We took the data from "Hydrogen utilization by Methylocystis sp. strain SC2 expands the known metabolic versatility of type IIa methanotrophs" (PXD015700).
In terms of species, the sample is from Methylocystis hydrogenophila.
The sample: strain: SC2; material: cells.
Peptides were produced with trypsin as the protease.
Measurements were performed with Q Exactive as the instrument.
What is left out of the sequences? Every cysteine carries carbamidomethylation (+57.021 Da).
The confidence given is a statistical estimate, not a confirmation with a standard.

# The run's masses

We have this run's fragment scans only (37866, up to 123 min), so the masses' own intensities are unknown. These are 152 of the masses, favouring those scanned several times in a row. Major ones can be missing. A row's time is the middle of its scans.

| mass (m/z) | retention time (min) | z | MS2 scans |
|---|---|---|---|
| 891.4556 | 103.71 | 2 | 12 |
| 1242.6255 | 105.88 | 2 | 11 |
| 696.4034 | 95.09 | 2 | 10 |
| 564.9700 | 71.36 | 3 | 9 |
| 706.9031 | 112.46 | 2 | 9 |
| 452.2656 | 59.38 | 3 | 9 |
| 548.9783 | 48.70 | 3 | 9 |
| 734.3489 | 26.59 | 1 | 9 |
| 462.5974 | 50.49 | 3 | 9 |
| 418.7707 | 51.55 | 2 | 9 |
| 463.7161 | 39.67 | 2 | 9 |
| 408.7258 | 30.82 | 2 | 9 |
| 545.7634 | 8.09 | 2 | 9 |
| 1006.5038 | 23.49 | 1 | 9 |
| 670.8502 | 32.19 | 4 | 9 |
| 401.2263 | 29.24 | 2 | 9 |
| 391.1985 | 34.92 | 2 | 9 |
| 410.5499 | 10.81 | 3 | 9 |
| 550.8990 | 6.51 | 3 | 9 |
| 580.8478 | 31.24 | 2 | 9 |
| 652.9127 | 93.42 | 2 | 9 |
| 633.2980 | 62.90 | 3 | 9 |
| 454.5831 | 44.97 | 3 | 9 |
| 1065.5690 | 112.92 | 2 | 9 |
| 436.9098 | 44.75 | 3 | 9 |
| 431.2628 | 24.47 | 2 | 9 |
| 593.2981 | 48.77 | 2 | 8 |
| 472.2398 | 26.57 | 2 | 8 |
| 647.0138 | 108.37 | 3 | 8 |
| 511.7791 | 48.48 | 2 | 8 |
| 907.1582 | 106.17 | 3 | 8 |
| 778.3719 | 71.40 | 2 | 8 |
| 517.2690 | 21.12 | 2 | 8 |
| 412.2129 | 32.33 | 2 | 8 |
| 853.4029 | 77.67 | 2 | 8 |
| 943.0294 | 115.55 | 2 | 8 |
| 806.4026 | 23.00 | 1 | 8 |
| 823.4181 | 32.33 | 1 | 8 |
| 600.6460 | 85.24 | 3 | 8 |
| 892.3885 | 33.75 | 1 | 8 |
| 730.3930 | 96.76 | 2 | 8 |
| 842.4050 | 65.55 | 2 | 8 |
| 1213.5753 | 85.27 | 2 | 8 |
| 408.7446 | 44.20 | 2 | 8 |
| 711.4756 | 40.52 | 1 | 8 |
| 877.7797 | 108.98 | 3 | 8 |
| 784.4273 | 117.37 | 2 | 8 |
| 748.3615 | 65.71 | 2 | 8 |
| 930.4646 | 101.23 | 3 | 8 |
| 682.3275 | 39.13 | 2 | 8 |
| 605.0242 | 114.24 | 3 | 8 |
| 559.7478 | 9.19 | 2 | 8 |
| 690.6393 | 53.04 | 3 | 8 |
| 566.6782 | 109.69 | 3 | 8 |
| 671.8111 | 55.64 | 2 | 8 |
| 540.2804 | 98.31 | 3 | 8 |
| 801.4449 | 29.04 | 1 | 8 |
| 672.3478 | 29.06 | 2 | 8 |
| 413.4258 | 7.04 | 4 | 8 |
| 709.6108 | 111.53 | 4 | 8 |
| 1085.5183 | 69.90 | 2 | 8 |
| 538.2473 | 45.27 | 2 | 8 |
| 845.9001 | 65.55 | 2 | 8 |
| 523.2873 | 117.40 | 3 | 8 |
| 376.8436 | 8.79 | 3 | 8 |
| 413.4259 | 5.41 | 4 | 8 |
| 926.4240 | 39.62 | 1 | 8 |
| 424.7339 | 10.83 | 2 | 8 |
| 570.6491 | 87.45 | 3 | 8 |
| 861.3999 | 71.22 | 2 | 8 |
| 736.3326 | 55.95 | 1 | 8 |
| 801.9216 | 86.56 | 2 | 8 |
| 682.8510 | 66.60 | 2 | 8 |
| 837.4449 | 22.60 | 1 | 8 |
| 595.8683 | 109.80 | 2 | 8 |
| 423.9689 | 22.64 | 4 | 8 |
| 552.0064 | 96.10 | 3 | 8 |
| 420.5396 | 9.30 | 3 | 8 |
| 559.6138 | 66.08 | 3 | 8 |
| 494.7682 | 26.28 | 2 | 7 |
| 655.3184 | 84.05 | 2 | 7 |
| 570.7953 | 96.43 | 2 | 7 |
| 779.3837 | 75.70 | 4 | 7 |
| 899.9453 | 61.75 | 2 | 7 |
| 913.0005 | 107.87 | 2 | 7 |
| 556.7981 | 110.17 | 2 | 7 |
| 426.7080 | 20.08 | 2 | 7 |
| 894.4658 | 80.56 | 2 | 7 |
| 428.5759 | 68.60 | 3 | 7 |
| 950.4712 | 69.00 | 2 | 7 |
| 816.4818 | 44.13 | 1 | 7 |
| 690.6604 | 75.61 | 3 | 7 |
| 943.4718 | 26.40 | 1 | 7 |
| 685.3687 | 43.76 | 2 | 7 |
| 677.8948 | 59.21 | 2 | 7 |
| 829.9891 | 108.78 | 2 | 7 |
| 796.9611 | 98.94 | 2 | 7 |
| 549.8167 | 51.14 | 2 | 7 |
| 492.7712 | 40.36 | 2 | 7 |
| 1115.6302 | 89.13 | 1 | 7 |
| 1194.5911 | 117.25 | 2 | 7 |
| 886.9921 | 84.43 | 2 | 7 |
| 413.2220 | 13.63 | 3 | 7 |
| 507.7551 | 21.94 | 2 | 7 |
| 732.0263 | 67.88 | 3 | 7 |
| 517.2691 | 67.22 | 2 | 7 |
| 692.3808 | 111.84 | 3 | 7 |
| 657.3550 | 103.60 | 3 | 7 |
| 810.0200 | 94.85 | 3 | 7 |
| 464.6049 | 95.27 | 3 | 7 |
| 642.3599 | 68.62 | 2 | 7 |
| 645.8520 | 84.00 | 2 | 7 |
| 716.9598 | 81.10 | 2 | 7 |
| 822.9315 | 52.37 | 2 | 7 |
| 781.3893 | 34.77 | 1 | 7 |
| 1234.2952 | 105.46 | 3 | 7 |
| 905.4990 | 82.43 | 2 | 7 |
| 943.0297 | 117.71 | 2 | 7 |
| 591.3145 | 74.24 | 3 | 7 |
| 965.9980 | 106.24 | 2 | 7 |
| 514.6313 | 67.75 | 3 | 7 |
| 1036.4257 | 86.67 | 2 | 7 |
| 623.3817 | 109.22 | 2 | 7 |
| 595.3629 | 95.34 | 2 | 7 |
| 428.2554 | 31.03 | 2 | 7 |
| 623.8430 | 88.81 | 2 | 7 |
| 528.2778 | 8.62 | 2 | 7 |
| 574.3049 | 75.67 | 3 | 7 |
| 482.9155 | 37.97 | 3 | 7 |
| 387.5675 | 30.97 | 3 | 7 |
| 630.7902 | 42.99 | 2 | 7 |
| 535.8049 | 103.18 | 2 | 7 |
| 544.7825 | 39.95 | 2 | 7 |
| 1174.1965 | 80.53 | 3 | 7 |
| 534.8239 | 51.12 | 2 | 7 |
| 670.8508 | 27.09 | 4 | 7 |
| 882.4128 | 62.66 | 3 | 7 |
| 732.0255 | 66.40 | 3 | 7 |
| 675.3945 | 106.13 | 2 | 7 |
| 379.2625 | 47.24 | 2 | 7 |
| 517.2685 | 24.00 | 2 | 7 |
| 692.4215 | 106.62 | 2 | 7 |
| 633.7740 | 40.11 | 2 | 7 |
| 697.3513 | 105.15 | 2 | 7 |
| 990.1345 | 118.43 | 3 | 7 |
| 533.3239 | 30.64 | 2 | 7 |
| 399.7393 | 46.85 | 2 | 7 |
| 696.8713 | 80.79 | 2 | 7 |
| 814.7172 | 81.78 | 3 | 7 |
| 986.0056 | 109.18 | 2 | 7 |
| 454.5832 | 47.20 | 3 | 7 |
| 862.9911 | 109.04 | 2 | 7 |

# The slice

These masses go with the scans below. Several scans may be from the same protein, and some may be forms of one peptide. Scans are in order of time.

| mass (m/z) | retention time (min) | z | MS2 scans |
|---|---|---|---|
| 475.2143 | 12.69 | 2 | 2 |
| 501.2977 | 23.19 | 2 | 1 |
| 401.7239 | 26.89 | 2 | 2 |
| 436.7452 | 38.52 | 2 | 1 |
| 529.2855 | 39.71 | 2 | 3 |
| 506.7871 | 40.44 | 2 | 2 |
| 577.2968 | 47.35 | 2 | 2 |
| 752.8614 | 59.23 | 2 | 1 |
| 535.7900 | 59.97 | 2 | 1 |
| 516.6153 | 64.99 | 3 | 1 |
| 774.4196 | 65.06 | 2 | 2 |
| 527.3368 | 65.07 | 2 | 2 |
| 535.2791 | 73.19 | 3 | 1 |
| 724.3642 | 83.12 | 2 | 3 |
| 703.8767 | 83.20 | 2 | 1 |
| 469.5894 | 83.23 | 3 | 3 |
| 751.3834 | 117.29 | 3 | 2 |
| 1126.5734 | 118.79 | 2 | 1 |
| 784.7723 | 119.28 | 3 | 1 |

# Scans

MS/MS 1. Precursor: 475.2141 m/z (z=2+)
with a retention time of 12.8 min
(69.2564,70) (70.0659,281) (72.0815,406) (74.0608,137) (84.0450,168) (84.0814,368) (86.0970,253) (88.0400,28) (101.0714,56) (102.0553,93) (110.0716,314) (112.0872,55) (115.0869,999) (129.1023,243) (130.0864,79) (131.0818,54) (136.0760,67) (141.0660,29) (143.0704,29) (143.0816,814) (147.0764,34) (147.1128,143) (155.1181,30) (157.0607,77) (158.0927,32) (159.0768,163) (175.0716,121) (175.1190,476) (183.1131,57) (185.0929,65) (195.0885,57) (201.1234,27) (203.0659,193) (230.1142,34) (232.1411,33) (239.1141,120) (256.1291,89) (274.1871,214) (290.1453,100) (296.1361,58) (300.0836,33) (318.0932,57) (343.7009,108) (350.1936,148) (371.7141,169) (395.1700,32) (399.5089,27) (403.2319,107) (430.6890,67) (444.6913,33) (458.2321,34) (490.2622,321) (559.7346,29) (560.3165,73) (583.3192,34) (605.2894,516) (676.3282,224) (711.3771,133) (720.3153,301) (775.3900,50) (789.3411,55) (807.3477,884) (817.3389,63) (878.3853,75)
Best hit: AASDDSIDR
How sure: very high
Protein: Transcriptional regulator (F7D13_11610, A0ABX6EIP0, Methylocystis rosea)
Marked peaks: 175.1190: y(1); 290.1453: y(2); 403.2319: y(3); 490.2622: y(4); 605.2894: y(5); 720.3153: y(6); 807.3477: y(7); 878.3853: y(8); 143.0816: b(2); 230.1142: b(3); 158.0927: y(1)-NH3; 789.3411: y(7)-H2O; 395.1700: y(7)-H2O 2+; 430.6890: y(8)-H2O 2+; 115.0869: a(2); 131.0818: internal-AS-CO; 141.0660: internal-AS-H2O; 159.0768: internal-AS; 175.0716: internal-SD-CO; 183.1131: internal-SI-H2O; 201.1234: internal-SI; 203.0659: internal-SD; 300.0836: internal-SDD-H2O; 318.0932: internal-SDD; 86.0970: imm(L/I); 88.0400: imm(D); 112.0872: imm(R-NH3)

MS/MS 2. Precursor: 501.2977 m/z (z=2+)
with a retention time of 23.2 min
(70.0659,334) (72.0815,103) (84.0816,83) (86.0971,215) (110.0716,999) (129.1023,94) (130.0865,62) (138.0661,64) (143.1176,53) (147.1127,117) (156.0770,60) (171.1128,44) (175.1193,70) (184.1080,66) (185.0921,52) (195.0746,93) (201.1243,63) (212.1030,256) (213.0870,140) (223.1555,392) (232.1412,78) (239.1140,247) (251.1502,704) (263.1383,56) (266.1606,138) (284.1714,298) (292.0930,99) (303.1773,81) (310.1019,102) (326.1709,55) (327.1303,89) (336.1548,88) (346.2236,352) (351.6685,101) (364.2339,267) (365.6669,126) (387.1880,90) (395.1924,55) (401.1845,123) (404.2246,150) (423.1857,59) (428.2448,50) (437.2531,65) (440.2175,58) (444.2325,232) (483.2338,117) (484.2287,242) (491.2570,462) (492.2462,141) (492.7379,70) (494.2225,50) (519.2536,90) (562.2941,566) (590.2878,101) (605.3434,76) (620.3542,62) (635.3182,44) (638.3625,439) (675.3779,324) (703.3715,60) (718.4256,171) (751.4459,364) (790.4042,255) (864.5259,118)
Best hit: HLIPSAVHK
How sure: very high
Protein: Lon protease (lon, A0ABX6ELR3, Methylocystis rosea)
Marked peaks: 147.1127: y(1); 284.1714: y(2); 638.3625: y(6); 751.4459: y(7); 864.5259: y(8); 251.1502: b(2); 364.2339: b(3); 718.4256: b(7); 428.2448: b(8) 2+; 129.1023: y(1)-H2O; 130.0865: y(1)-NH3; 266.1606: y(2)-H2O; 437.2531: y(4)-NH3; 620.3542: y(6)-H2O; 346.2236: b(3)-H2O; 223.1555: a(2); 143.1176: internal-AV-CO; 171.1128: internal-AV; 185.0921: internal-PS; 70.0659: imm(P); 72.0815: imm(V); 84.0816: imm(K-NH3); 86.0971: imm(L/I); 110.0716: imm(H)

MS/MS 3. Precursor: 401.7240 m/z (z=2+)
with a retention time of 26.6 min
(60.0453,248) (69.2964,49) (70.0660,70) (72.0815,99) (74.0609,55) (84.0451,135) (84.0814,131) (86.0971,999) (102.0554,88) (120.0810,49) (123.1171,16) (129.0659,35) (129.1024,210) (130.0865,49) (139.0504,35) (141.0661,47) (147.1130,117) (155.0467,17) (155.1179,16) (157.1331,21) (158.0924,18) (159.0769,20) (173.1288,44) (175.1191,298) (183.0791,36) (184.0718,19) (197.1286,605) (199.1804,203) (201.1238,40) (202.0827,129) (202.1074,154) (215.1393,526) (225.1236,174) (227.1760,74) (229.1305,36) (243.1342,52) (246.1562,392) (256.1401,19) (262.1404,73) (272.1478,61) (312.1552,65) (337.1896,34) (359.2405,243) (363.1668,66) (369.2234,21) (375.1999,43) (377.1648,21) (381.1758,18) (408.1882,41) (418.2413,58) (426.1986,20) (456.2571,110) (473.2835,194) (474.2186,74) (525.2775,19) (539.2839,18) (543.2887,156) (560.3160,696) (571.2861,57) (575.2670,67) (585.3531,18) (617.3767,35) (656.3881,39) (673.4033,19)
Best hit: ELSNLAR
How sure: very high
Protein: Lon protease (lon, A0ABX6ELR3, Methylocystis rosea)
Marked peaks: 175.1191: y(1); 246.1562: y(2); 359.2405: y(3); 473.2835: y(4); 560.3160: y(5); 673.4033: y(6); 243.1342: b(2); 158.0924: y(1)-NH3; 229.1305: y(2)-NH3; 456.2571: y(4)-NH3; 543.2887: y(5)-NH3; 272.1478: y(5)-NH3 2+; 225.1236: b(2)-H2O; 312.1552: b(3)-H2O; 426.1986: b(4)-H2O; 539.2839: b(5)-H2O; 102.0554: a(1); 215.1393: a(2); 173.1288: internal-LS-CO; 184.0718: internal-SN-H2O; 201.1238: internal-LS; 202.0827: internal-SN; 60.0453: imm(S); 84.0451: imm(E-H2O); 86.0971: imm(L/I)

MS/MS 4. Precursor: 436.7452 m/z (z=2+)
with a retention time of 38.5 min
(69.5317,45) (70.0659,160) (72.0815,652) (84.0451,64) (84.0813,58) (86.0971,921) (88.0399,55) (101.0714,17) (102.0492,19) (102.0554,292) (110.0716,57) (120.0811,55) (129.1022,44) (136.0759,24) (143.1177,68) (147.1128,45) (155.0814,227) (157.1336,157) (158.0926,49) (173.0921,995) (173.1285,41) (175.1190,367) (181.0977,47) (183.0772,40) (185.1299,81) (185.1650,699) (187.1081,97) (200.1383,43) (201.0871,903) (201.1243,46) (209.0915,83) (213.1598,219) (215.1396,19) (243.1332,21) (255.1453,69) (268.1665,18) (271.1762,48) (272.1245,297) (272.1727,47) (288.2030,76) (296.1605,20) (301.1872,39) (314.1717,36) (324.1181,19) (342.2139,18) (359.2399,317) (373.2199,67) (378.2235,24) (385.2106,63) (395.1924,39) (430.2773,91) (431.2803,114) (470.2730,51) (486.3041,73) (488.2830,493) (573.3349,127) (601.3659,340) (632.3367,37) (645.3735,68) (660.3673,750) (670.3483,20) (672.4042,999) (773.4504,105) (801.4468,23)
Best hit: AEALEAIR
How sure: very high
Protein: Transcriptional regulator (F7D13_11610, A0ABX6EIP0, Methylocystis rosea)
Marked peaks: 175.1190: y(1); 288.2030: y(2); 359.2399: y(3); 488.2830: y(4); 601.3659: y(5); 301.1872: y(5) 2+; 672.4042: y(6); 801.4468: y(7); 201.0871: b(2); 272.1245: b(3); 385.2106: b(4); 158.0926: y(1)-NH3; 271.1762: y(2)-NH3; 342.2139: y(3)-NH3; 470.2730: y(4)-H2O; 183.0772: b(2)-H2O; 173.0921: a(2); 157.1336: internal-AL-CO; 185.1299: internal-AL; 215.1396: internal-LE-CO; 243.1332: internal-LE; 296.1605: internal-EAL-H2O; 314.1717: internal-EAL; 84.0451: imm(E-H2O); 86.0971: imm(L/I); 102.0554: imm(E)
Likely also present: VLSSLTPR/2 at m/z 436.76, with 213.1598: b(2); 272.1727: y(2); 373.2199: y(3); 486.3041: y(4); 573.3349: y(5); 660.3673: y(6); 773.4504: y(7)

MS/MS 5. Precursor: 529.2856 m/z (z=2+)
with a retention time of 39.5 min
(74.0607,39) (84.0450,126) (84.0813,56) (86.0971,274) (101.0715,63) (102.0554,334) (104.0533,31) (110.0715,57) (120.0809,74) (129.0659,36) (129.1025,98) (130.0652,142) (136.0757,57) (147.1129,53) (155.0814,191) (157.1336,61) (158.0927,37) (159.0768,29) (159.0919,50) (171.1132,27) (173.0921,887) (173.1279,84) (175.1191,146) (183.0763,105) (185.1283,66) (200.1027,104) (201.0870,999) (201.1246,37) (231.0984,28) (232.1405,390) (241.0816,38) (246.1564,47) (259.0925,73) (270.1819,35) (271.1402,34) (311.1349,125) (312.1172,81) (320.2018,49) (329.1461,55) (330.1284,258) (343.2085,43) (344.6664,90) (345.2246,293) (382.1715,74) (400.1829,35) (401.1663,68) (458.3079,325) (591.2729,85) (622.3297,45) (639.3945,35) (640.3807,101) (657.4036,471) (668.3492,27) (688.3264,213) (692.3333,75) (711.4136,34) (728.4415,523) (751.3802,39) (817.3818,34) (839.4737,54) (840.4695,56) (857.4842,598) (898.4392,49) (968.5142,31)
Best hit: AEEAQALIGR
How sure: very high
Protein: Transcriptional regulator (F7D13_11610, A0ABX6EIP0, Methylocystis rosea)
Marked peaks: 175.1191: y(1); 232.1405: y(2); 345.2246: y(3); 458.3079: y(4); 657.4036: y(6); 728.4415: y(7); 857.4842: y(8); 201.0870: b(2); 330.1284: b(3); 401.1663: b(4); 158.0927: y(1)-NH3; 640.3807: y(6)-NH3; 711.4136: y(7)-NH3; 839.4737: y(8)-H2O; 968.5142: y(9)-H2O; 183.0763: b(2)-H2O; 312.1172: b(3)-H2O; 173.0921: a(2); 157.1336: internal-AL-CO; 171.1132: internal-IG; 185.1283: internal-AL; 200.1027: internal-AQ; 231.0984: internal-EE-CO; 241.0816: internal-EE-H2O; 259.0925: internal-EE; 271.1402: internal-AQA; 311.1349: internal-EAQ-H2O; 329.1461: internal-EAQ; 400.1829: internal-EAQA; 84.0450: imm(E-H2O); 86.0971: imm(L/I); 101.0715: imm(Q); 102.0554: imm(E); 840.4695: y(8)-H2O M+1
Likely also present: ERPVWTEPSEEAR/3 at m/z 529.26, with 246.1564: y(2); 591.2729: y(5); 668.3492: b(5); 688.3264: y(6); 898.4392: b(7)

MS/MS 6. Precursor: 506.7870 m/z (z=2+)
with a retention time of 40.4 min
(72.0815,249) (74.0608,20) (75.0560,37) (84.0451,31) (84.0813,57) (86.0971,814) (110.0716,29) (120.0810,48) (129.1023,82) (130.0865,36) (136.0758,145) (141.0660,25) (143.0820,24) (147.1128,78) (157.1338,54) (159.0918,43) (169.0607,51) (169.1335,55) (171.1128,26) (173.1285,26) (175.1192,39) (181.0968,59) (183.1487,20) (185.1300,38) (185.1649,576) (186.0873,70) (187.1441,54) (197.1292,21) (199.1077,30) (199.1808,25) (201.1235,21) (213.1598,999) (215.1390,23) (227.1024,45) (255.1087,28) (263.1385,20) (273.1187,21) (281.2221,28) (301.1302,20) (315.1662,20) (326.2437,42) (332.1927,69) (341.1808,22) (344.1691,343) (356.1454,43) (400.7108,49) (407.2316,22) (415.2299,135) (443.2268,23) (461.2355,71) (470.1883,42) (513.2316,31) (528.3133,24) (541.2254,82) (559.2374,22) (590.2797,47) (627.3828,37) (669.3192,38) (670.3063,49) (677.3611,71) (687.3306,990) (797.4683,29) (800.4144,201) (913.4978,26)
Best hit: VLIPEENAK
How sure: very high
Protein: Lon protease (lon, A0ABX6ELR3, Methylocystis rosea)
Marked peaks: 147.1128: y(1); 332.1927: y(3); 461.2355: y(4); 590.2797: y(5); 687.3306: y(6); 344.1691: y(6) 2+; 800.4144: y(7); 400.7108: y(7) 2+; 913.4978: y(8); 213.1598: b(2); 326.2437: b(3); 129.1023: y(1)-H2O; 130.0865: y(1)-NH3; 201.1235: y(2)-NH3; 315.1662: y(3)-NH3; 443.2268: y(4)-H2O; 669.3192: y(6)-H2O; 670.3063: y(6)-NH3; 185.1649: a(2); 186.0873: internal-NA; 199.1077: internal-PE-CO; 227.1024: internal-PE; 356.1454: internal-PEE; 470.1883: internal-PEEN; 541.2254: internal-PEENA; 72.0815: imm(V); 84.0451: imm(E-H2O); 84.0813: imm(K-NH3); 86.0971: imm(L/I)

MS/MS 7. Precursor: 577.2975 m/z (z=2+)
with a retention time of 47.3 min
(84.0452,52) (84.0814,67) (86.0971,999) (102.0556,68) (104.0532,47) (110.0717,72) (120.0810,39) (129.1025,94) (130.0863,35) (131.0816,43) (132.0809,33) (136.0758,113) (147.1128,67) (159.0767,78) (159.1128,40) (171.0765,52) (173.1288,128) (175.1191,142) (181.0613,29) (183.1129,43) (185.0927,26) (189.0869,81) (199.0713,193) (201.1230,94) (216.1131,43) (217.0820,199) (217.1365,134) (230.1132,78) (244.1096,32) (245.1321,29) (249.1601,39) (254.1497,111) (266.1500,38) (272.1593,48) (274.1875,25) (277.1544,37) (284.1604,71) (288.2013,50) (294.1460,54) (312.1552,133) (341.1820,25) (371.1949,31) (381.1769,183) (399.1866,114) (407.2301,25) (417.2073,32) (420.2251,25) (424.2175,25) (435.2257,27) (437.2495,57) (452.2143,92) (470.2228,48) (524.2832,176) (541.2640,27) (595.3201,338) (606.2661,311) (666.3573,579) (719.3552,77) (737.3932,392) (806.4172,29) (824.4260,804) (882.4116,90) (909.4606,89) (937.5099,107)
Best hit: ESISAAASYVR
How sure: very high
Protein: Lon protease (lon, A0ABX6ELR3, Methylocystis rosea)
Marked peaks: 175.1191: y(1); 274.1875: y(2); 437.2495: y(3); 524.2832: y(4); 595.3201: y(5); 666.3573: y(6); 737.3932: y(7); 824.4260: y(8); 937.5099: y(9); 217.0820: b(2); 420.2251: y(3)-NH3; 806.4172: y(8)-H2O; 199.0713: b(2)-H2O; 312.1552: b(3)-H2O; 399.1866: b(4)-H2O; 470.2228: b(5)-H2O; 541.2640: b(6)-H2O; 102.0556: a(1); 189.0869: a(2); 131.0816: internal-SA-CO; 159.0767: internal-SA; 173.1288: internal-SI-CO; 183.1129: internal-SI-H2O; 201.1230: internal-SI; 230.1132: internal-SAA; 254.1497: internal-ISA-H2O; 272.1593: internal-ISA; 84.0452: imm(E-H2O); 86.0971: imm(L/I); 136.0758: imm(Y)

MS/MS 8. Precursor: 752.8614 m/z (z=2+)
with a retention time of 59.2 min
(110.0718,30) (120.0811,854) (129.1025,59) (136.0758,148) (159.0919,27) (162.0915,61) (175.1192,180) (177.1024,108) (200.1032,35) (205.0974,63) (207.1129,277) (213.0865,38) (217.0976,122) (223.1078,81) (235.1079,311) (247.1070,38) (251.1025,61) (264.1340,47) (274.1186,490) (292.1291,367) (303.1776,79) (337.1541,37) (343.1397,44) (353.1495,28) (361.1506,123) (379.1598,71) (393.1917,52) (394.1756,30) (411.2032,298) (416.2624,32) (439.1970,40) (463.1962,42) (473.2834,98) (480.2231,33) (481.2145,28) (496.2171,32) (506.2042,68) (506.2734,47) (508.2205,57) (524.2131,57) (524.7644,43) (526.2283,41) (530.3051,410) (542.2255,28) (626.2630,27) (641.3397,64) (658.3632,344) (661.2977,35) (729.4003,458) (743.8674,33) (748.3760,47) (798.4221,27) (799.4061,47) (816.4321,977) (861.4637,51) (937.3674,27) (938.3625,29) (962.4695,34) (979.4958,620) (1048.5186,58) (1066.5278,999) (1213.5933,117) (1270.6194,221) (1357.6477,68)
Best hit: FSGFSYSAQGGLQR
How sure: very high
Protein: Transcriptional regulator (F7D13_11610, A0ABX6EIP0, Methylocystis rosea)
Marked peaks: 175.1192: y(1); 303.1776: y(2); 416.2624: y(3); 473.2834: y(4); 530.3051: y(5); 658.3632: y(6); 729.4003: y(7); 816.4321: y(8); 979.4958: y(9); 1066.5278: y(10); 1213.5933: y(11); 1270.6194: y(12); 1357.6477: y(13); 235.1079: b(2); 292.1291: b(3); 439.1970: b(4); 526.2283: b(5); 641.3397: y(6)-NH3; 798.4221: y(8)-H2O; 799.4061: y(8)-NH3; 962.4695: y(9)-NH3; 1048.5186: y(10)-H2O; 524.7644: y(10)-H2O 2+; 217.0976: b(2)-H2O; 274.1186: b(3)-H2O; 508.2205: b(5)-H2O; 207.1129: a(2); 264.1340: a(3); 411.2032: a(4); 177.1024: internal-GF-CO; 200.1032: internal-AQ; 205.0974: internal-GF; 223.1078: internal-SY-CO; 251.1025: internal-SY; 379.1598: internal-SGFS; 120.0811: imm(F); 136.0758: imm(Y)
Likely also present: YRDDGSENPDFVLNQPAYR/3 at m/z 752.68, with 506.2734: y(4); 748.3760: y(6); 861.4637: y(7); 937.3674: b(8)

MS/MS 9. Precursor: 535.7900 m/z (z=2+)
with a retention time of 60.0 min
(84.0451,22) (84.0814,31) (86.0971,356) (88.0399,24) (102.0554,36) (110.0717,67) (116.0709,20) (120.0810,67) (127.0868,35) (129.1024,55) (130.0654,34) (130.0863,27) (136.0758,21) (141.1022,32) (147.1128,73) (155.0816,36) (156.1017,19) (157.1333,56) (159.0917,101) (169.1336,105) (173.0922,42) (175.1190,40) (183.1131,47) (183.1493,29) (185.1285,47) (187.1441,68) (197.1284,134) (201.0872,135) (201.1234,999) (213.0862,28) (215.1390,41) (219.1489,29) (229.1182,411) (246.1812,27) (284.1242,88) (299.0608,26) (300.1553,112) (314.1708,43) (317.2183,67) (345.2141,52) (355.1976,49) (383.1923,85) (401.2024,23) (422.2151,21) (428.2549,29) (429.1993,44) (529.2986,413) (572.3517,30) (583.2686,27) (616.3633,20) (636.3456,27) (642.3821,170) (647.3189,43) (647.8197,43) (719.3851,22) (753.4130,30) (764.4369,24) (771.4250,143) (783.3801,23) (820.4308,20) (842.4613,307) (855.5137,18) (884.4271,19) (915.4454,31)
Best hit: DLAEIPDAVK
How sure: very high
Protein: Lon protease (lon, A0ABX6ELR3, Methylocystis rosea)
Marked peaks: 147.1128: y(1); 246.1812: y(2); 317.2183: y(3); 529.2986: y(5); 642.3821: y(6); 771.4250: y(7); 842.4613: y(8); 229.1182: b(2); 300.1553: b(3); 429.1993: b(4); 129.1024: y(1)-H2O; 130.0863: y(1)-NH3; 753.4130: y(7)-H2O; 88.0399: a(1); 201.1234: a(2); 401.2024: a(4); 157.1333: internal-LA-CO; 173.0922: internal-AE-CO; 185.1285: internal-LA; 201.0872: internal-AE; 213.0862: internal-PD; 284.1242: internal-PDA; 314.1708: internal-LAE; 383.1923: internal-PDAV; 84.0451: imm(E-H2O); 84.0814: imm(K-NH3); 86.0971: imm(L/I); 102.0554: imm(E)

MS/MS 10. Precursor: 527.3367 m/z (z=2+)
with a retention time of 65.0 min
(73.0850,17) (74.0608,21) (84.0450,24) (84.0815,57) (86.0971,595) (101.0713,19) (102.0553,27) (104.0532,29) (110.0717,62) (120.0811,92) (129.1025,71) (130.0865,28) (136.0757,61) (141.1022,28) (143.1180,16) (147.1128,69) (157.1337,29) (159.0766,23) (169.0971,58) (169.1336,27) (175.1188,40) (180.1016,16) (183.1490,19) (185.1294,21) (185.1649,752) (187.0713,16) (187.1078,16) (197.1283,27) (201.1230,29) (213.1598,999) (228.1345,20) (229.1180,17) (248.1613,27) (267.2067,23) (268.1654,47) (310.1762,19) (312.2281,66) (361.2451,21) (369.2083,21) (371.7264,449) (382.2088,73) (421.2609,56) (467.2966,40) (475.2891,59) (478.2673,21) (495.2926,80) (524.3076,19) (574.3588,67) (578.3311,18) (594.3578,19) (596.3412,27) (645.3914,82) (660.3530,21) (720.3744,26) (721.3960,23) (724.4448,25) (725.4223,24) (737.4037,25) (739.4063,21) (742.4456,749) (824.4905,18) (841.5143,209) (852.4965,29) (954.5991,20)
Best hit: VLPIGGLKEK
How sure: low
Protein: Lon protease (lon, A0ABX6ELR3, Methylocystis rosea), if the peptide is right
Marked peaks: 147.1128: y(1); 574.3588: y(5); 841.5143: y(8); 421.2609: y(8) 2+; 954.5991: y(9); 213.1598: b(2); 129.1025: y(1)-H2O; 130.0865: y(1)-NH3; 824.4905: y(8)-NH3; 185.1649: a(2); 228.1345: internal-IGG; 268.1654: internal-PIG; 84.0450: imm(E-H2O); 84.0815: imm(K-NH3); 86.0971: imm(L/I); 102.0553: imm(E)

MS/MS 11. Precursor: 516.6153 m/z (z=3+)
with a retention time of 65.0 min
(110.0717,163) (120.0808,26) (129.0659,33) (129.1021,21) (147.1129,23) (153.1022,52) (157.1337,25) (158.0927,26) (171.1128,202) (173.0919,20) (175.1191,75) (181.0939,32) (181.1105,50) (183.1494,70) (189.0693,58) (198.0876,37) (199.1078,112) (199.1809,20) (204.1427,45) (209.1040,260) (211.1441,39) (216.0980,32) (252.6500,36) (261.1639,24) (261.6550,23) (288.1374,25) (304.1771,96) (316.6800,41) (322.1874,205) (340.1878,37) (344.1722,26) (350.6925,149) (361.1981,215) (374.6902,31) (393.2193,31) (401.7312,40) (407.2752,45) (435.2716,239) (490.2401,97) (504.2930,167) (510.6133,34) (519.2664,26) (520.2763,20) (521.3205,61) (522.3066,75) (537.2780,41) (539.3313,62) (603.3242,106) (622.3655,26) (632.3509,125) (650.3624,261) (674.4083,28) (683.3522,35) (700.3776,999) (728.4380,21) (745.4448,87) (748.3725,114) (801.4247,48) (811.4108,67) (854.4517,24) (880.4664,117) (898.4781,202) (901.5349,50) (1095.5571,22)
Best hit: HALISQPTPIEWR
How sure: very high
Protein: Lon protease (lon, A0ABX6ELR3, Methylocystis rosea)
Marked peaks: 175.1191: y(1); 361.1981: y(2); 490.2401: y(3); 603.3242: y(4); 700.3776: y(5); 350.6925: y(5) 2+; 801.4247: y(6); 898.4781: y(7); 209.1040: b(2); 322.1874: b(3); 435.2716: b(4); 522.3066: b(5); 261.6550: b(5) 2+; 650.3624: b(6); 158.0927: y(1)-NH3; 344.1722: y(2)-NH3; 683.3522: y(5)-NH3; 880.4664: y(7)-H2O; 1095.5571: y(9)-H2O; 304.1771: b(3)-H2O; 504.2930: b(5)-H2O; 252.6500: b(5)-H2O 2+; 632.3509: b(6)-H2O; 316.6800: b(6)-H2O 2+; 181.1105: a(2); 407.2752: a(4); 622.3655: a(6); 510.6133: precursor-H2O 3+; 171.1128: internal-PT-CO; 183.1494: internal-PI-CO; 198.0876: internal-SQ-H2O; 199.1078: internal-PT; 211.1441: internal-PI; 216.0980: internal-SQ; 340.1878: internal-PIE; 110.0717: imm(H)

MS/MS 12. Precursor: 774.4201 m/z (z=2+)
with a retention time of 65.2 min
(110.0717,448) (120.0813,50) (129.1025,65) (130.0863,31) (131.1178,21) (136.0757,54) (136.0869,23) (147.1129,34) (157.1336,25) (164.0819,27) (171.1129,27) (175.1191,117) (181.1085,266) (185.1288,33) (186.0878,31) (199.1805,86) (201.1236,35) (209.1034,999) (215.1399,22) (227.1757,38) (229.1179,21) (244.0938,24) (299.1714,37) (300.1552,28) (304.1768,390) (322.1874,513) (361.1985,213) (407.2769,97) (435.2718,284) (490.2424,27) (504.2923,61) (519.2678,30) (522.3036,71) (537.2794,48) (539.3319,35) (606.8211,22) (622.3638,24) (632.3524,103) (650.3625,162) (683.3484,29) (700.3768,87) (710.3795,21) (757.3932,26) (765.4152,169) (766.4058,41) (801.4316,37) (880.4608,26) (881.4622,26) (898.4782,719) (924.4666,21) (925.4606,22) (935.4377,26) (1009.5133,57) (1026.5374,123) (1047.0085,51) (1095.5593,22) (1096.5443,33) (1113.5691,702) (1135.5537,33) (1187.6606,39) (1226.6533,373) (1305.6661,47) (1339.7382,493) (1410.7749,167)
The same neutral mass as scan 11, at another charge and at about the same time. The peaks in common include that scan's b(5), b(6), y(1), y(2), y(3), y(5), y(6) and y(7).
Best hit: HALISQPTPIEWR
How sure: very high
Protein: Lon protease (lon, A0ABX6ELR3, Methylocystis rosea)
Marked peaks: 175.1191: y(1); 361.1985: y(2); 490.2424: y(3); 700.3768: y(5); 801.4316: y(6); 898.4782: y(7); 1026.5374: y(8); 1113.5691: y(9); 1226.6533: y(10); 1339.7382: y(11); 1410.7749: y(12); 209.1034: b(2); 322.1874: b(3); 435.2718: b(4); 522.3036: b(5); 650.3625: b(6); 683.3484: y(5)-NH3; 880.4608: y(7)-H2O; 1009.5133: y(8)-NH3; 1095.5593: y(9)-H2O; 1096.5443: y(9)-NH3; 304.1768: b(3)-H2O; 504.2923: b(5)-H2O; 632.3524: b(6)-H2O; 181.1085: a(2); 407.2769: a(4); 622.3638: a(6); 765.4152: precursor-H2O 2+; 157.1336: internal-AL-CO; 185.1288: internal-AL; 199.1805: internal-LI-CO; 201.1236: internal-IS; 227.1757: internal-LI; 110.0717: imm(H); 881.4622: y(7)-H2O M+1

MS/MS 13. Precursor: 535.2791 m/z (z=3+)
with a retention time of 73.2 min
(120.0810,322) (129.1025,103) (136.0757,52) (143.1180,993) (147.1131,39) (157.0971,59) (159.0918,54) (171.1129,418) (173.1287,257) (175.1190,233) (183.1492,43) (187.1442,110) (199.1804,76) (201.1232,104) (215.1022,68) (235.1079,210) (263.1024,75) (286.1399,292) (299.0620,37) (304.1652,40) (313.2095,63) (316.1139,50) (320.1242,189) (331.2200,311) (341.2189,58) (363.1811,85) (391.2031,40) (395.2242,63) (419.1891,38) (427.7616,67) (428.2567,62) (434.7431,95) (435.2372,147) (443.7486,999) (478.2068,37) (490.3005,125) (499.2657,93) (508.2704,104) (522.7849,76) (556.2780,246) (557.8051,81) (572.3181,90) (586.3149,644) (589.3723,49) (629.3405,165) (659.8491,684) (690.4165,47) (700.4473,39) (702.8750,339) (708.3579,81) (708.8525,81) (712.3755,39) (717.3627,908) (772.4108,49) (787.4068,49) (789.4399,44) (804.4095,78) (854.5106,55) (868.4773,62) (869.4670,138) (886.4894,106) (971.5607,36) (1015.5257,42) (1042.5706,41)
Best hit: AVDFGVEPPVFDRR
How sure: very high
Protein: Lon protease (lon, A0ABX6ELR3, Methylocystis rosea)
Marked peaks: 175.1190: y(1); 331.2200: y(2); 789.4399: y(6); 395.2242: y(6) 2+; 886.4894: y(7); 443.7486: y(7) 2+; 1015.5257: y(8); 508.2704: y(8) 2+; 557.8051: y(9) 2+; 586.3149: y(10) 2+; 659.8491: y(11) 2+; 717.3627: y(12) 2+; 171.1129: b(2); 286.1399: b(3); 313.2095: y(2)-H2O; 772.4108: y(6)-NH3; 868.4773: y(7)-H2O; 869.4670: y(7)-NH3; 434.7431: y(7)-H2O 2+; 435.2372: y(7)-NH3 2+; 499.2657: y(8)-H2O 2+; 708.3579: y(12)-H2O 2+; 708.8525: y(12)-NH3 2+; 143.1180: a(2); 129.1025: internal-GV-CO; 157.0971: internal-GV; 215.1022: internal-VD; 235.1079: internal-DF-CO; 263.1024: internal-DF; 304.1652: internal-FGV; 320.1242: internal-DFG; 556.2780: internal-PPVFD; 712.3755: internal-PPVFDR; 120.0810: imm(F)

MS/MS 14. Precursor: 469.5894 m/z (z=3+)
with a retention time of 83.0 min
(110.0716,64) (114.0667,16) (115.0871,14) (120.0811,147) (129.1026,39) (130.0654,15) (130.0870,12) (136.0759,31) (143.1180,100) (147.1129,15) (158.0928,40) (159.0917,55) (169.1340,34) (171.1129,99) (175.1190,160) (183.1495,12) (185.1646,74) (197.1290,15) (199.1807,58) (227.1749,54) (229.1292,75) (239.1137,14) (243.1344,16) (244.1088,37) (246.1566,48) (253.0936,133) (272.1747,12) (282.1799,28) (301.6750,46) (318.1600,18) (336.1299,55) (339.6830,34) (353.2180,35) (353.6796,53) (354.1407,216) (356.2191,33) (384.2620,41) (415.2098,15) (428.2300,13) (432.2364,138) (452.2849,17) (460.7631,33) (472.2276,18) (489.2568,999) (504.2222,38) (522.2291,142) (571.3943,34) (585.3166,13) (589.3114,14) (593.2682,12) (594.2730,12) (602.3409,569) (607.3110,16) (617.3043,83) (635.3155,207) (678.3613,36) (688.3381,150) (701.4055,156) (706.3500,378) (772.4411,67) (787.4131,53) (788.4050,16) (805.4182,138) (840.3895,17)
Best hit: DHTPALAVLGWAR
How sure: very high
Protein: Transcriptional regulator (F7D13_11610, A0ABX6EIP0, Methylocystis rosea)
Marked peaks: 175.1190: y(1); 246.1566: y(2); 432.2364: y(3); 489.2568: y(4); 602.3409: y(5); 301.6750: y(5) 2+; 701.4055: y(6); 772.4411: y(7); 253.0936: b(2); 354.1407: b(3); 522.2291: b(5); 635.3155: b(6); 318.1600: b(6) 2+; 706.3500: b(7); 353.6796: b(7) 2+; 805.4182: b(8); 158.0928: y(1)-NH3; 229.1292: y(2)-NH3; 415.2098: y(3)-NH3; 472.2276: y(4)-NH3; 585.3166: y(5)-NH3; 336.1299: b(3)-H2O; 504.2222: b(5)-H2O; 617.3043: b(6)-H2O; 688.3381: b(7)-H2O; 787.4131: b(8)-H2O; 678.3613: a(7); 143.1180: internal-AV-CO; 171.1129: internal-AV; 239.1137: internal-HT; 244.1088: internal-GW; 282.1799: internal-PAL; 353.2180: internal-PALA; 428.2300: internal-LGWA; 452.2849: internal-PALAV; 110.0716: imm(H); 159.0917: imm(W)

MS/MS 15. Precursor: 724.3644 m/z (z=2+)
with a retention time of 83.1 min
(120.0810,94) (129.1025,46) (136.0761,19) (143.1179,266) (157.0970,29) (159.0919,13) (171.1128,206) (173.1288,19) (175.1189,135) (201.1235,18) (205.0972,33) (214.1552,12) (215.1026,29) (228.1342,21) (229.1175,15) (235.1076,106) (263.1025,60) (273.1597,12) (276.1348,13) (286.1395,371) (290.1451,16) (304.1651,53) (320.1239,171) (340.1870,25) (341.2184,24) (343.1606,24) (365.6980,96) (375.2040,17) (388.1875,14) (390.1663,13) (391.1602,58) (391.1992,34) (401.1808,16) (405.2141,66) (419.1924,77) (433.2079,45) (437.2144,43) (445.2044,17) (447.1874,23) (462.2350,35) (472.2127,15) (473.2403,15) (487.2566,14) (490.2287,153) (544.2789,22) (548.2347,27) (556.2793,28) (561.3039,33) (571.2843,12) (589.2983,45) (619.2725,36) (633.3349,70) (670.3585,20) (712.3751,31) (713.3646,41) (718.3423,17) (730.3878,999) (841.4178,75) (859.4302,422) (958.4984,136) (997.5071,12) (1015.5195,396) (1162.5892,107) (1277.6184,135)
Compared with scan 13, this peptide measures about 156.10 Da lighter. The peaks in common include that scan's b(2), b(3) and y(1). Shifted by that mass, divided by the ion's charge: that scan's y(6) to 633.3349 (y(5) here), y(7) to 730.3878 (y(6) here), y(7) 2+ to 365.6980 (y(6) 2+ here), y(8) to 859.4302 (y(7) here).
Best hit: AVDFGVEPPVFDR
How sure: very high
Protein: Lon protease (lon, A0ABX6ELR3, Methylocystis rosea)
Marked peaks: 175.1189: y(1); 290.1451: y(2); 437.2144: y(3); 633.3349: y(5); 730.3878: y(6); 365.6980: y(6) 2+; 859.4302: y(7); 958.4984: y(8); 1015.5195: y(9); 1162.5892: y(10); 1277.6184: y(11); 171.1128: b(2); 286.1395: b(3); 433.2079: b(4); 490.2287: b(5); 589.2983: b(6); 718.3423: b(7); 712.3751: y(6)-H2O; 713.3646: y(6)-NH3; 841.4178: y(7)-H2O; 997.5071: y(9)-H2O; 571.2843: b(6)-H2O; 143.1179: a(2); 405.2141: a(4); 462.2350: a(5); 561.3039: a(6); 129.1025: internal-GV-CO; 157.0970: internal-GV; 201.1235: internal-VE-CO; 205.0972: internal-FG; 215.1026: internal-VD; 229.1175: internal-VE; 235.1076: internal-DF-CO; 263.1025: internal-DF; 304.1651: internal-FGV; 320.1239: internal-DFG; 419.1924: internal-VDFG; 556.2793: internal-PPVFD; 120.0810: imm(F)

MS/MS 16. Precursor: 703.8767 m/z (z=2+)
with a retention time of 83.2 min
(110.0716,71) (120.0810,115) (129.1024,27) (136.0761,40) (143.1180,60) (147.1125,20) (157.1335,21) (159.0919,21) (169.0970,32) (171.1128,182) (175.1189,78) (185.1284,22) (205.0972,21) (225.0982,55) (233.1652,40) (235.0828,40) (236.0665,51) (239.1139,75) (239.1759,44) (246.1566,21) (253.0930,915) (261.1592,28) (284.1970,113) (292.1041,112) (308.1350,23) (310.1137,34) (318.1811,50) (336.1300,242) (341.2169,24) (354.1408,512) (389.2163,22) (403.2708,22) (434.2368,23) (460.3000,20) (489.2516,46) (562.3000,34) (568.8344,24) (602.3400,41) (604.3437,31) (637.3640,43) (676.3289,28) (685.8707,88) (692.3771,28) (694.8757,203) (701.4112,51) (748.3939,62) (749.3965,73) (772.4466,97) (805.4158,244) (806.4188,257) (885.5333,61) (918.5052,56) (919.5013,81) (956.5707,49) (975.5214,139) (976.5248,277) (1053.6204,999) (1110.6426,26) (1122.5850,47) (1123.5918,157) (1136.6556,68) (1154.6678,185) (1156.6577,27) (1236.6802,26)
The same neutral mass as scan 14, at another charge and at about the same time. The peaks in common include scan 14's b(3), b(8), y(1), y(2), y(4), y(5), y(6) and y(7).
Best hit: DHTPALAVLGWAR
How sure: very high
Protein: Transcriptional regulator (F7D13_11610, A0ABX6EIP0, Methylocystis rosea)
Marked peaks: 175.1189: y(1); 246.1566: y(2); 489.2516: y(4); 602.3400: y(5); 701.4112: y(6); 772.4466: y(7); 885.5333: y(8); 956.5707: y(9); 1053.6204: y(10); 1154.6678: y(11); 253.0930: b(2); 354.1408: b(3); 805.4158: b(8); 918.5052: b(9); 975.5214: b(10); 1136.6556: y(11)-H2O; 568.8344: y(11)-H2O 2+; 637.3640: y(12)-H2O 2+; 235.0828: b(2)-H2O; 336.1300: b(3)-H2O; 225.0982: a(2); 694.8757: precursor-H2O 2+; 143.1180: internal-AV-CO; 157.1335: internal-AL-CO; 169.0970: internal-PA; 171.1128: internal-AV; 185.1284: internal-AL; 239.1139: internal-HT; 284.1970: internal-LAV; 341.2169: internal-AVLG; 110.0716: imm(H); 159.0919: imm(W)

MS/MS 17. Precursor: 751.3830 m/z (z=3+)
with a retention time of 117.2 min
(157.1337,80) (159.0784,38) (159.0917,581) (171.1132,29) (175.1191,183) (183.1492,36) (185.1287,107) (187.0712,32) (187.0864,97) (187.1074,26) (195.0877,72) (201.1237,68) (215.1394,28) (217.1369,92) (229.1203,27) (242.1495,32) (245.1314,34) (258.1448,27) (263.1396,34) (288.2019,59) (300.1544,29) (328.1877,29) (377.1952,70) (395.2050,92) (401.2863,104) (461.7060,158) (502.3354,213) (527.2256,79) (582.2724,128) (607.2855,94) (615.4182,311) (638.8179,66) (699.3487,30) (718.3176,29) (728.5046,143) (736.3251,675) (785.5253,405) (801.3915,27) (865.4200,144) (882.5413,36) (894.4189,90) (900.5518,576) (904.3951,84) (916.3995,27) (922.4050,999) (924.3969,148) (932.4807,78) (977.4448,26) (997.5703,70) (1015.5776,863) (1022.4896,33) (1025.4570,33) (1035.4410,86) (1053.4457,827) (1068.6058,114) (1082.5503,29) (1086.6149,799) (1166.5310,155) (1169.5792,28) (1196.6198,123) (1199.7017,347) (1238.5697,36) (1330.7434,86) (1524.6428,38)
Best hit: HGLSPDEWMIADDGLLTLIR
How sure: very high
Protein: Lon protease (lon, A0ABX6ELR3, Methylocystis rosea)
Marked peaks: 175.1191: y(1); 288.2019: y(2); 401.2863: y(3); 502.3354: y(4); 615.4182: y(5); 728.5046: y(6); 785.5253: y(7); 900.5518: y(8); 1015.5776: y(9); 1086.6149: y(10); 1199.7017: y(11); 1330.7434: y(12); 195.0877: b(2); 395.2050: b(4); 607.2855: b(6); 736.3251: b(7); 922.4050: b(8); 461.7060: b(8) 2+; 1053.4457: b(9); 527.2256: b(9) 2+; 1166.5310: b(10); 1524.6428: b(14); 882.5413: y(8)-H2O; 997.5703: y(9)-H2O; 1068.6058: y(10)-H2O; 377.1952: b(4)-H2O; 718.3176: b(7)-H2O; 904.3951: b(8)-H2O; 1035.4410: b(9)-H2O; 1025.4570: a(9); 157.1337: internal-IA-CO; 159.0784: internal-AD-CO; 171.1132: internal-GL; 185.1287: internal-IA; 187.0712: internal-AD; 201.1237: internal-LS; 215.1394: internal-LT; 217.1369: internal-MI-CO; 245.1314: internal-MI; 258.1448: internal-GLS; 300.1544: internal-IAD; 159.0917: imm(W)

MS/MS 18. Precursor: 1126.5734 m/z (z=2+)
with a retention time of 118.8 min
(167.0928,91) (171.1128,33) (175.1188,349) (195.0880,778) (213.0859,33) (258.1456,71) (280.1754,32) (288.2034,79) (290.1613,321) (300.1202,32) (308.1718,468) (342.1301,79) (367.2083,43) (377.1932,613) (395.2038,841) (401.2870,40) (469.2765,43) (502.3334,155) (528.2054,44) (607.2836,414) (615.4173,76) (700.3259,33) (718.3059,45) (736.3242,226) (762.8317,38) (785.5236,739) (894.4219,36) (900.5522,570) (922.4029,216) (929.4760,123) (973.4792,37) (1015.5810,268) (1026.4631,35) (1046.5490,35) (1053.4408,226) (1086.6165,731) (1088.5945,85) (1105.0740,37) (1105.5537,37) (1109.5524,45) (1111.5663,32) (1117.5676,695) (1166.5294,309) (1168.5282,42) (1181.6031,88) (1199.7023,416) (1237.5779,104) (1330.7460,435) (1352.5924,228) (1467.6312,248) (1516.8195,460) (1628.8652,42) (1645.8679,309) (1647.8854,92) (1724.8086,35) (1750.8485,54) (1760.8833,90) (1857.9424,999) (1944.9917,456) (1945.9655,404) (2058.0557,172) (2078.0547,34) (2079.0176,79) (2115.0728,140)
The same neutral mass as scan 17, at another charge, but 2 min later. The peaks in common include that scan's y(4), y(5), y(7), y(8), y(9), y(10), y(11) and y(12).
Best hit: HGLSPDEWMIADDGLLTLIR
How sure: very high
Protein: Lon protease (lon, A0ABX6ELR3, Methylocystis rosea)
Marked peaks: 175.1188: y(1); 288.2034: y(2); 401.2870: y(3); 502.3334: y(4); 615.4173: y(5); 785.5236: y(7); 900.5522: y(8); 1015.5810: y(9); 1086.6165: y(10); 1199.7023: y(11); 1330.7460: y(12); 1516.8195: y(13); 1645.8679: y(14); 1760.8833: y(15); 1857.9424: y(16); 929.4760: y(16) 2+; 1944.9917: y(17); 2058.0557: y(18); 2115.0728: y(19); 195.0880: b(2); 308.1718: b(3); 395.2038: b(4); 607.2836: b(6); 736.3242: b(7); 922.4029: b(8); 1053.4408: b(9); 1166.5294: b(10); 1237.5779: b(11); 1352.5924: b(12); 1467.6312: b(13); 762.8317: b(14) 2+; 290.1613: b(3)-H2O; 377.1932: b(4)-H2O; 167.0928: a(2); 280.1754: a(3); 367.2083: a(4); 1117.5676: precursor-H2O 2+; 171.1128: internal-GL; 213.0859: internal-PD; 258.1456: internal-GLS; 300.1202: internal-SPD; 342.1301: internal-PDE; 528.2054: internal-PDEW

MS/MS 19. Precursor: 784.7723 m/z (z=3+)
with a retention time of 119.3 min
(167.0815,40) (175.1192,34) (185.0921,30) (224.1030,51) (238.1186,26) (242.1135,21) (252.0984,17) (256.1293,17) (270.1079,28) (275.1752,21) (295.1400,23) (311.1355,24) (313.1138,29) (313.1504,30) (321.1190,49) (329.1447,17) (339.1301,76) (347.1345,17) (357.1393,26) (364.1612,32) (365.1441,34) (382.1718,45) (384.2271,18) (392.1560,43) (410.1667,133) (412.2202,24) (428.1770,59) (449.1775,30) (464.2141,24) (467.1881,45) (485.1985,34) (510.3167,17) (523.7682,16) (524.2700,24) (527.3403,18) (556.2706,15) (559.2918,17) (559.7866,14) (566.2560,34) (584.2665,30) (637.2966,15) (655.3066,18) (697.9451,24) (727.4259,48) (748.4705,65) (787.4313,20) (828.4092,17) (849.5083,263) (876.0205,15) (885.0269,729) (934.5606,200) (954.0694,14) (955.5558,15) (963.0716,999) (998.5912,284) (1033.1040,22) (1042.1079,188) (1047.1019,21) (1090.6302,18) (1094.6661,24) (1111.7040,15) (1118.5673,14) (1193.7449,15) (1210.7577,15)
Best hit: DGPSAGVAMATAIVSIITGIPVRR
How sure: very high
Protein: Lon protease (lon, A0ABX6ELR3, Methylocystis rosea)
Marked peaks: 175.1192: y(1); 527.3403: y(4); 1111.7040: y(10); 1210.7577: y(11); 697.9451: y(13) 2+; 748.4705: y(14) 2+; 849.5083: y(16) 2+; 885.0269: y(17) 2+; 934.5606: y(18) 2+; 963.0716: y(19) 2+; 998.5912: y(20) 2+; 1042.1079: y(21) 2+; 1090.6302: y(22) 2+; 727.4259: y(22) 3+; 270.1079: b(3); 357.1393: b(4); 428.1770: b(5); 485.1985: b(6); 584.2665: b(7); 655.3066: b(8); 510.3167: y(4)-NH3; 1094.6661: y(10)-NH3; 1193.7449: y(11)-NH3; 876.0205: y(17)-H2O 2+; 954.0694: y(19)-H2O 2+; 1033.1040: y(21)-H2O 2+; 252.0984: b(3)-H2O; 339.1301: b(4)-H2O; 410.1667: b(5)-H2O; 467.1881: b(6)-H2O; 566.2560: b(7)-H2O; 637.2966: b(8)-H2O; 242.1135: a(3); 329.1447: a(4); 556.2706: a(7); 167.0815: internal-PS-H2O; 185.0921: internal-PS; 238.1186: internal-PSA-H2O; 256.1293: internal-PSA; 313.1504: internal-GPSA; 412.2202: internal-PSAGV

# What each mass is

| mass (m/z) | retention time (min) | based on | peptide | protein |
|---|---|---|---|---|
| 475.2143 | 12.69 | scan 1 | AASDDSIDR | Transcriptional regulator (A0ABX6EIP0) |
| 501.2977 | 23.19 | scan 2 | HLIPSAVHK | lon |
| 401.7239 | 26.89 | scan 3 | ELSNLAR | lon |
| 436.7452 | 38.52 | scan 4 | AEALEAIR | Transcriptional regulator (A0ABX6EIP0) |
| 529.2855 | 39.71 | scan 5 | AEEAQALIGR | Transcriptional regulator (A0ABX6EIP0) |
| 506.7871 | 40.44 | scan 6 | VLIPEENAK | lon |
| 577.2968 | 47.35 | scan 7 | ESISAAASYVR | lon |
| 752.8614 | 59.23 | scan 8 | FSGFSYSAQGGLQR | Transcriptional regulator (A0ABX6EIP0) |
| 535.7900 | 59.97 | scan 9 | DLAEIPDAVK | lon |
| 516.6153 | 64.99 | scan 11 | HALISQPTPIEWR | lon |
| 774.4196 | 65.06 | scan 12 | HALISQPTPIEWR | lon |
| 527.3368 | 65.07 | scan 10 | VLPIGGLKEK (only a guess) | lon, if the peptide is right |
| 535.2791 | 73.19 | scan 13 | AVDFGVEPPVFDRR | lon |
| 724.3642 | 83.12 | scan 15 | AVDFGVEPPVFDR | lon |
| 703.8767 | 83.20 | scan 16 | DHTPALAVLGWAR | Transcriptional regulator (A0ABX6EIP0) |
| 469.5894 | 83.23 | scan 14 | DHTPALAVLGWAR | Transcriptional regulator (A0ABX6EIP0) |
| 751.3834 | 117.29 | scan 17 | HGLSPDEWMIADDGLLTLIR | lon |
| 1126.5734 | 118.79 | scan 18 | HGLSPDEWMIADDGLLTLIR | lon |
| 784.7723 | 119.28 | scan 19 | DGPSAGVAMATAIVSIITGIPVRR | lon |

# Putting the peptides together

- Scans 1, 4, 5, 8, 14 and 16: 5 peptides of Transcriptional regulator (F7D13_11610, A0ABX6EIP0, Methylocystis rosea). These scans cover residues 8-21, 61-69, 200-212, 355-364 and 389-396 of its 437 residues.
- Scans 2, 3, 6, 7, 9, 11, 12, 13, 15, 17, 18 and 19: 10 peptides of Lon protease (lon, A0ABX6ELR3, Methylocystis rosea). These scans cover residues 510-538, 552-558, 640-650, 653-666, 680-703, 738-756 and 773-785 of its 807 residues. Scan 10 may belong here too.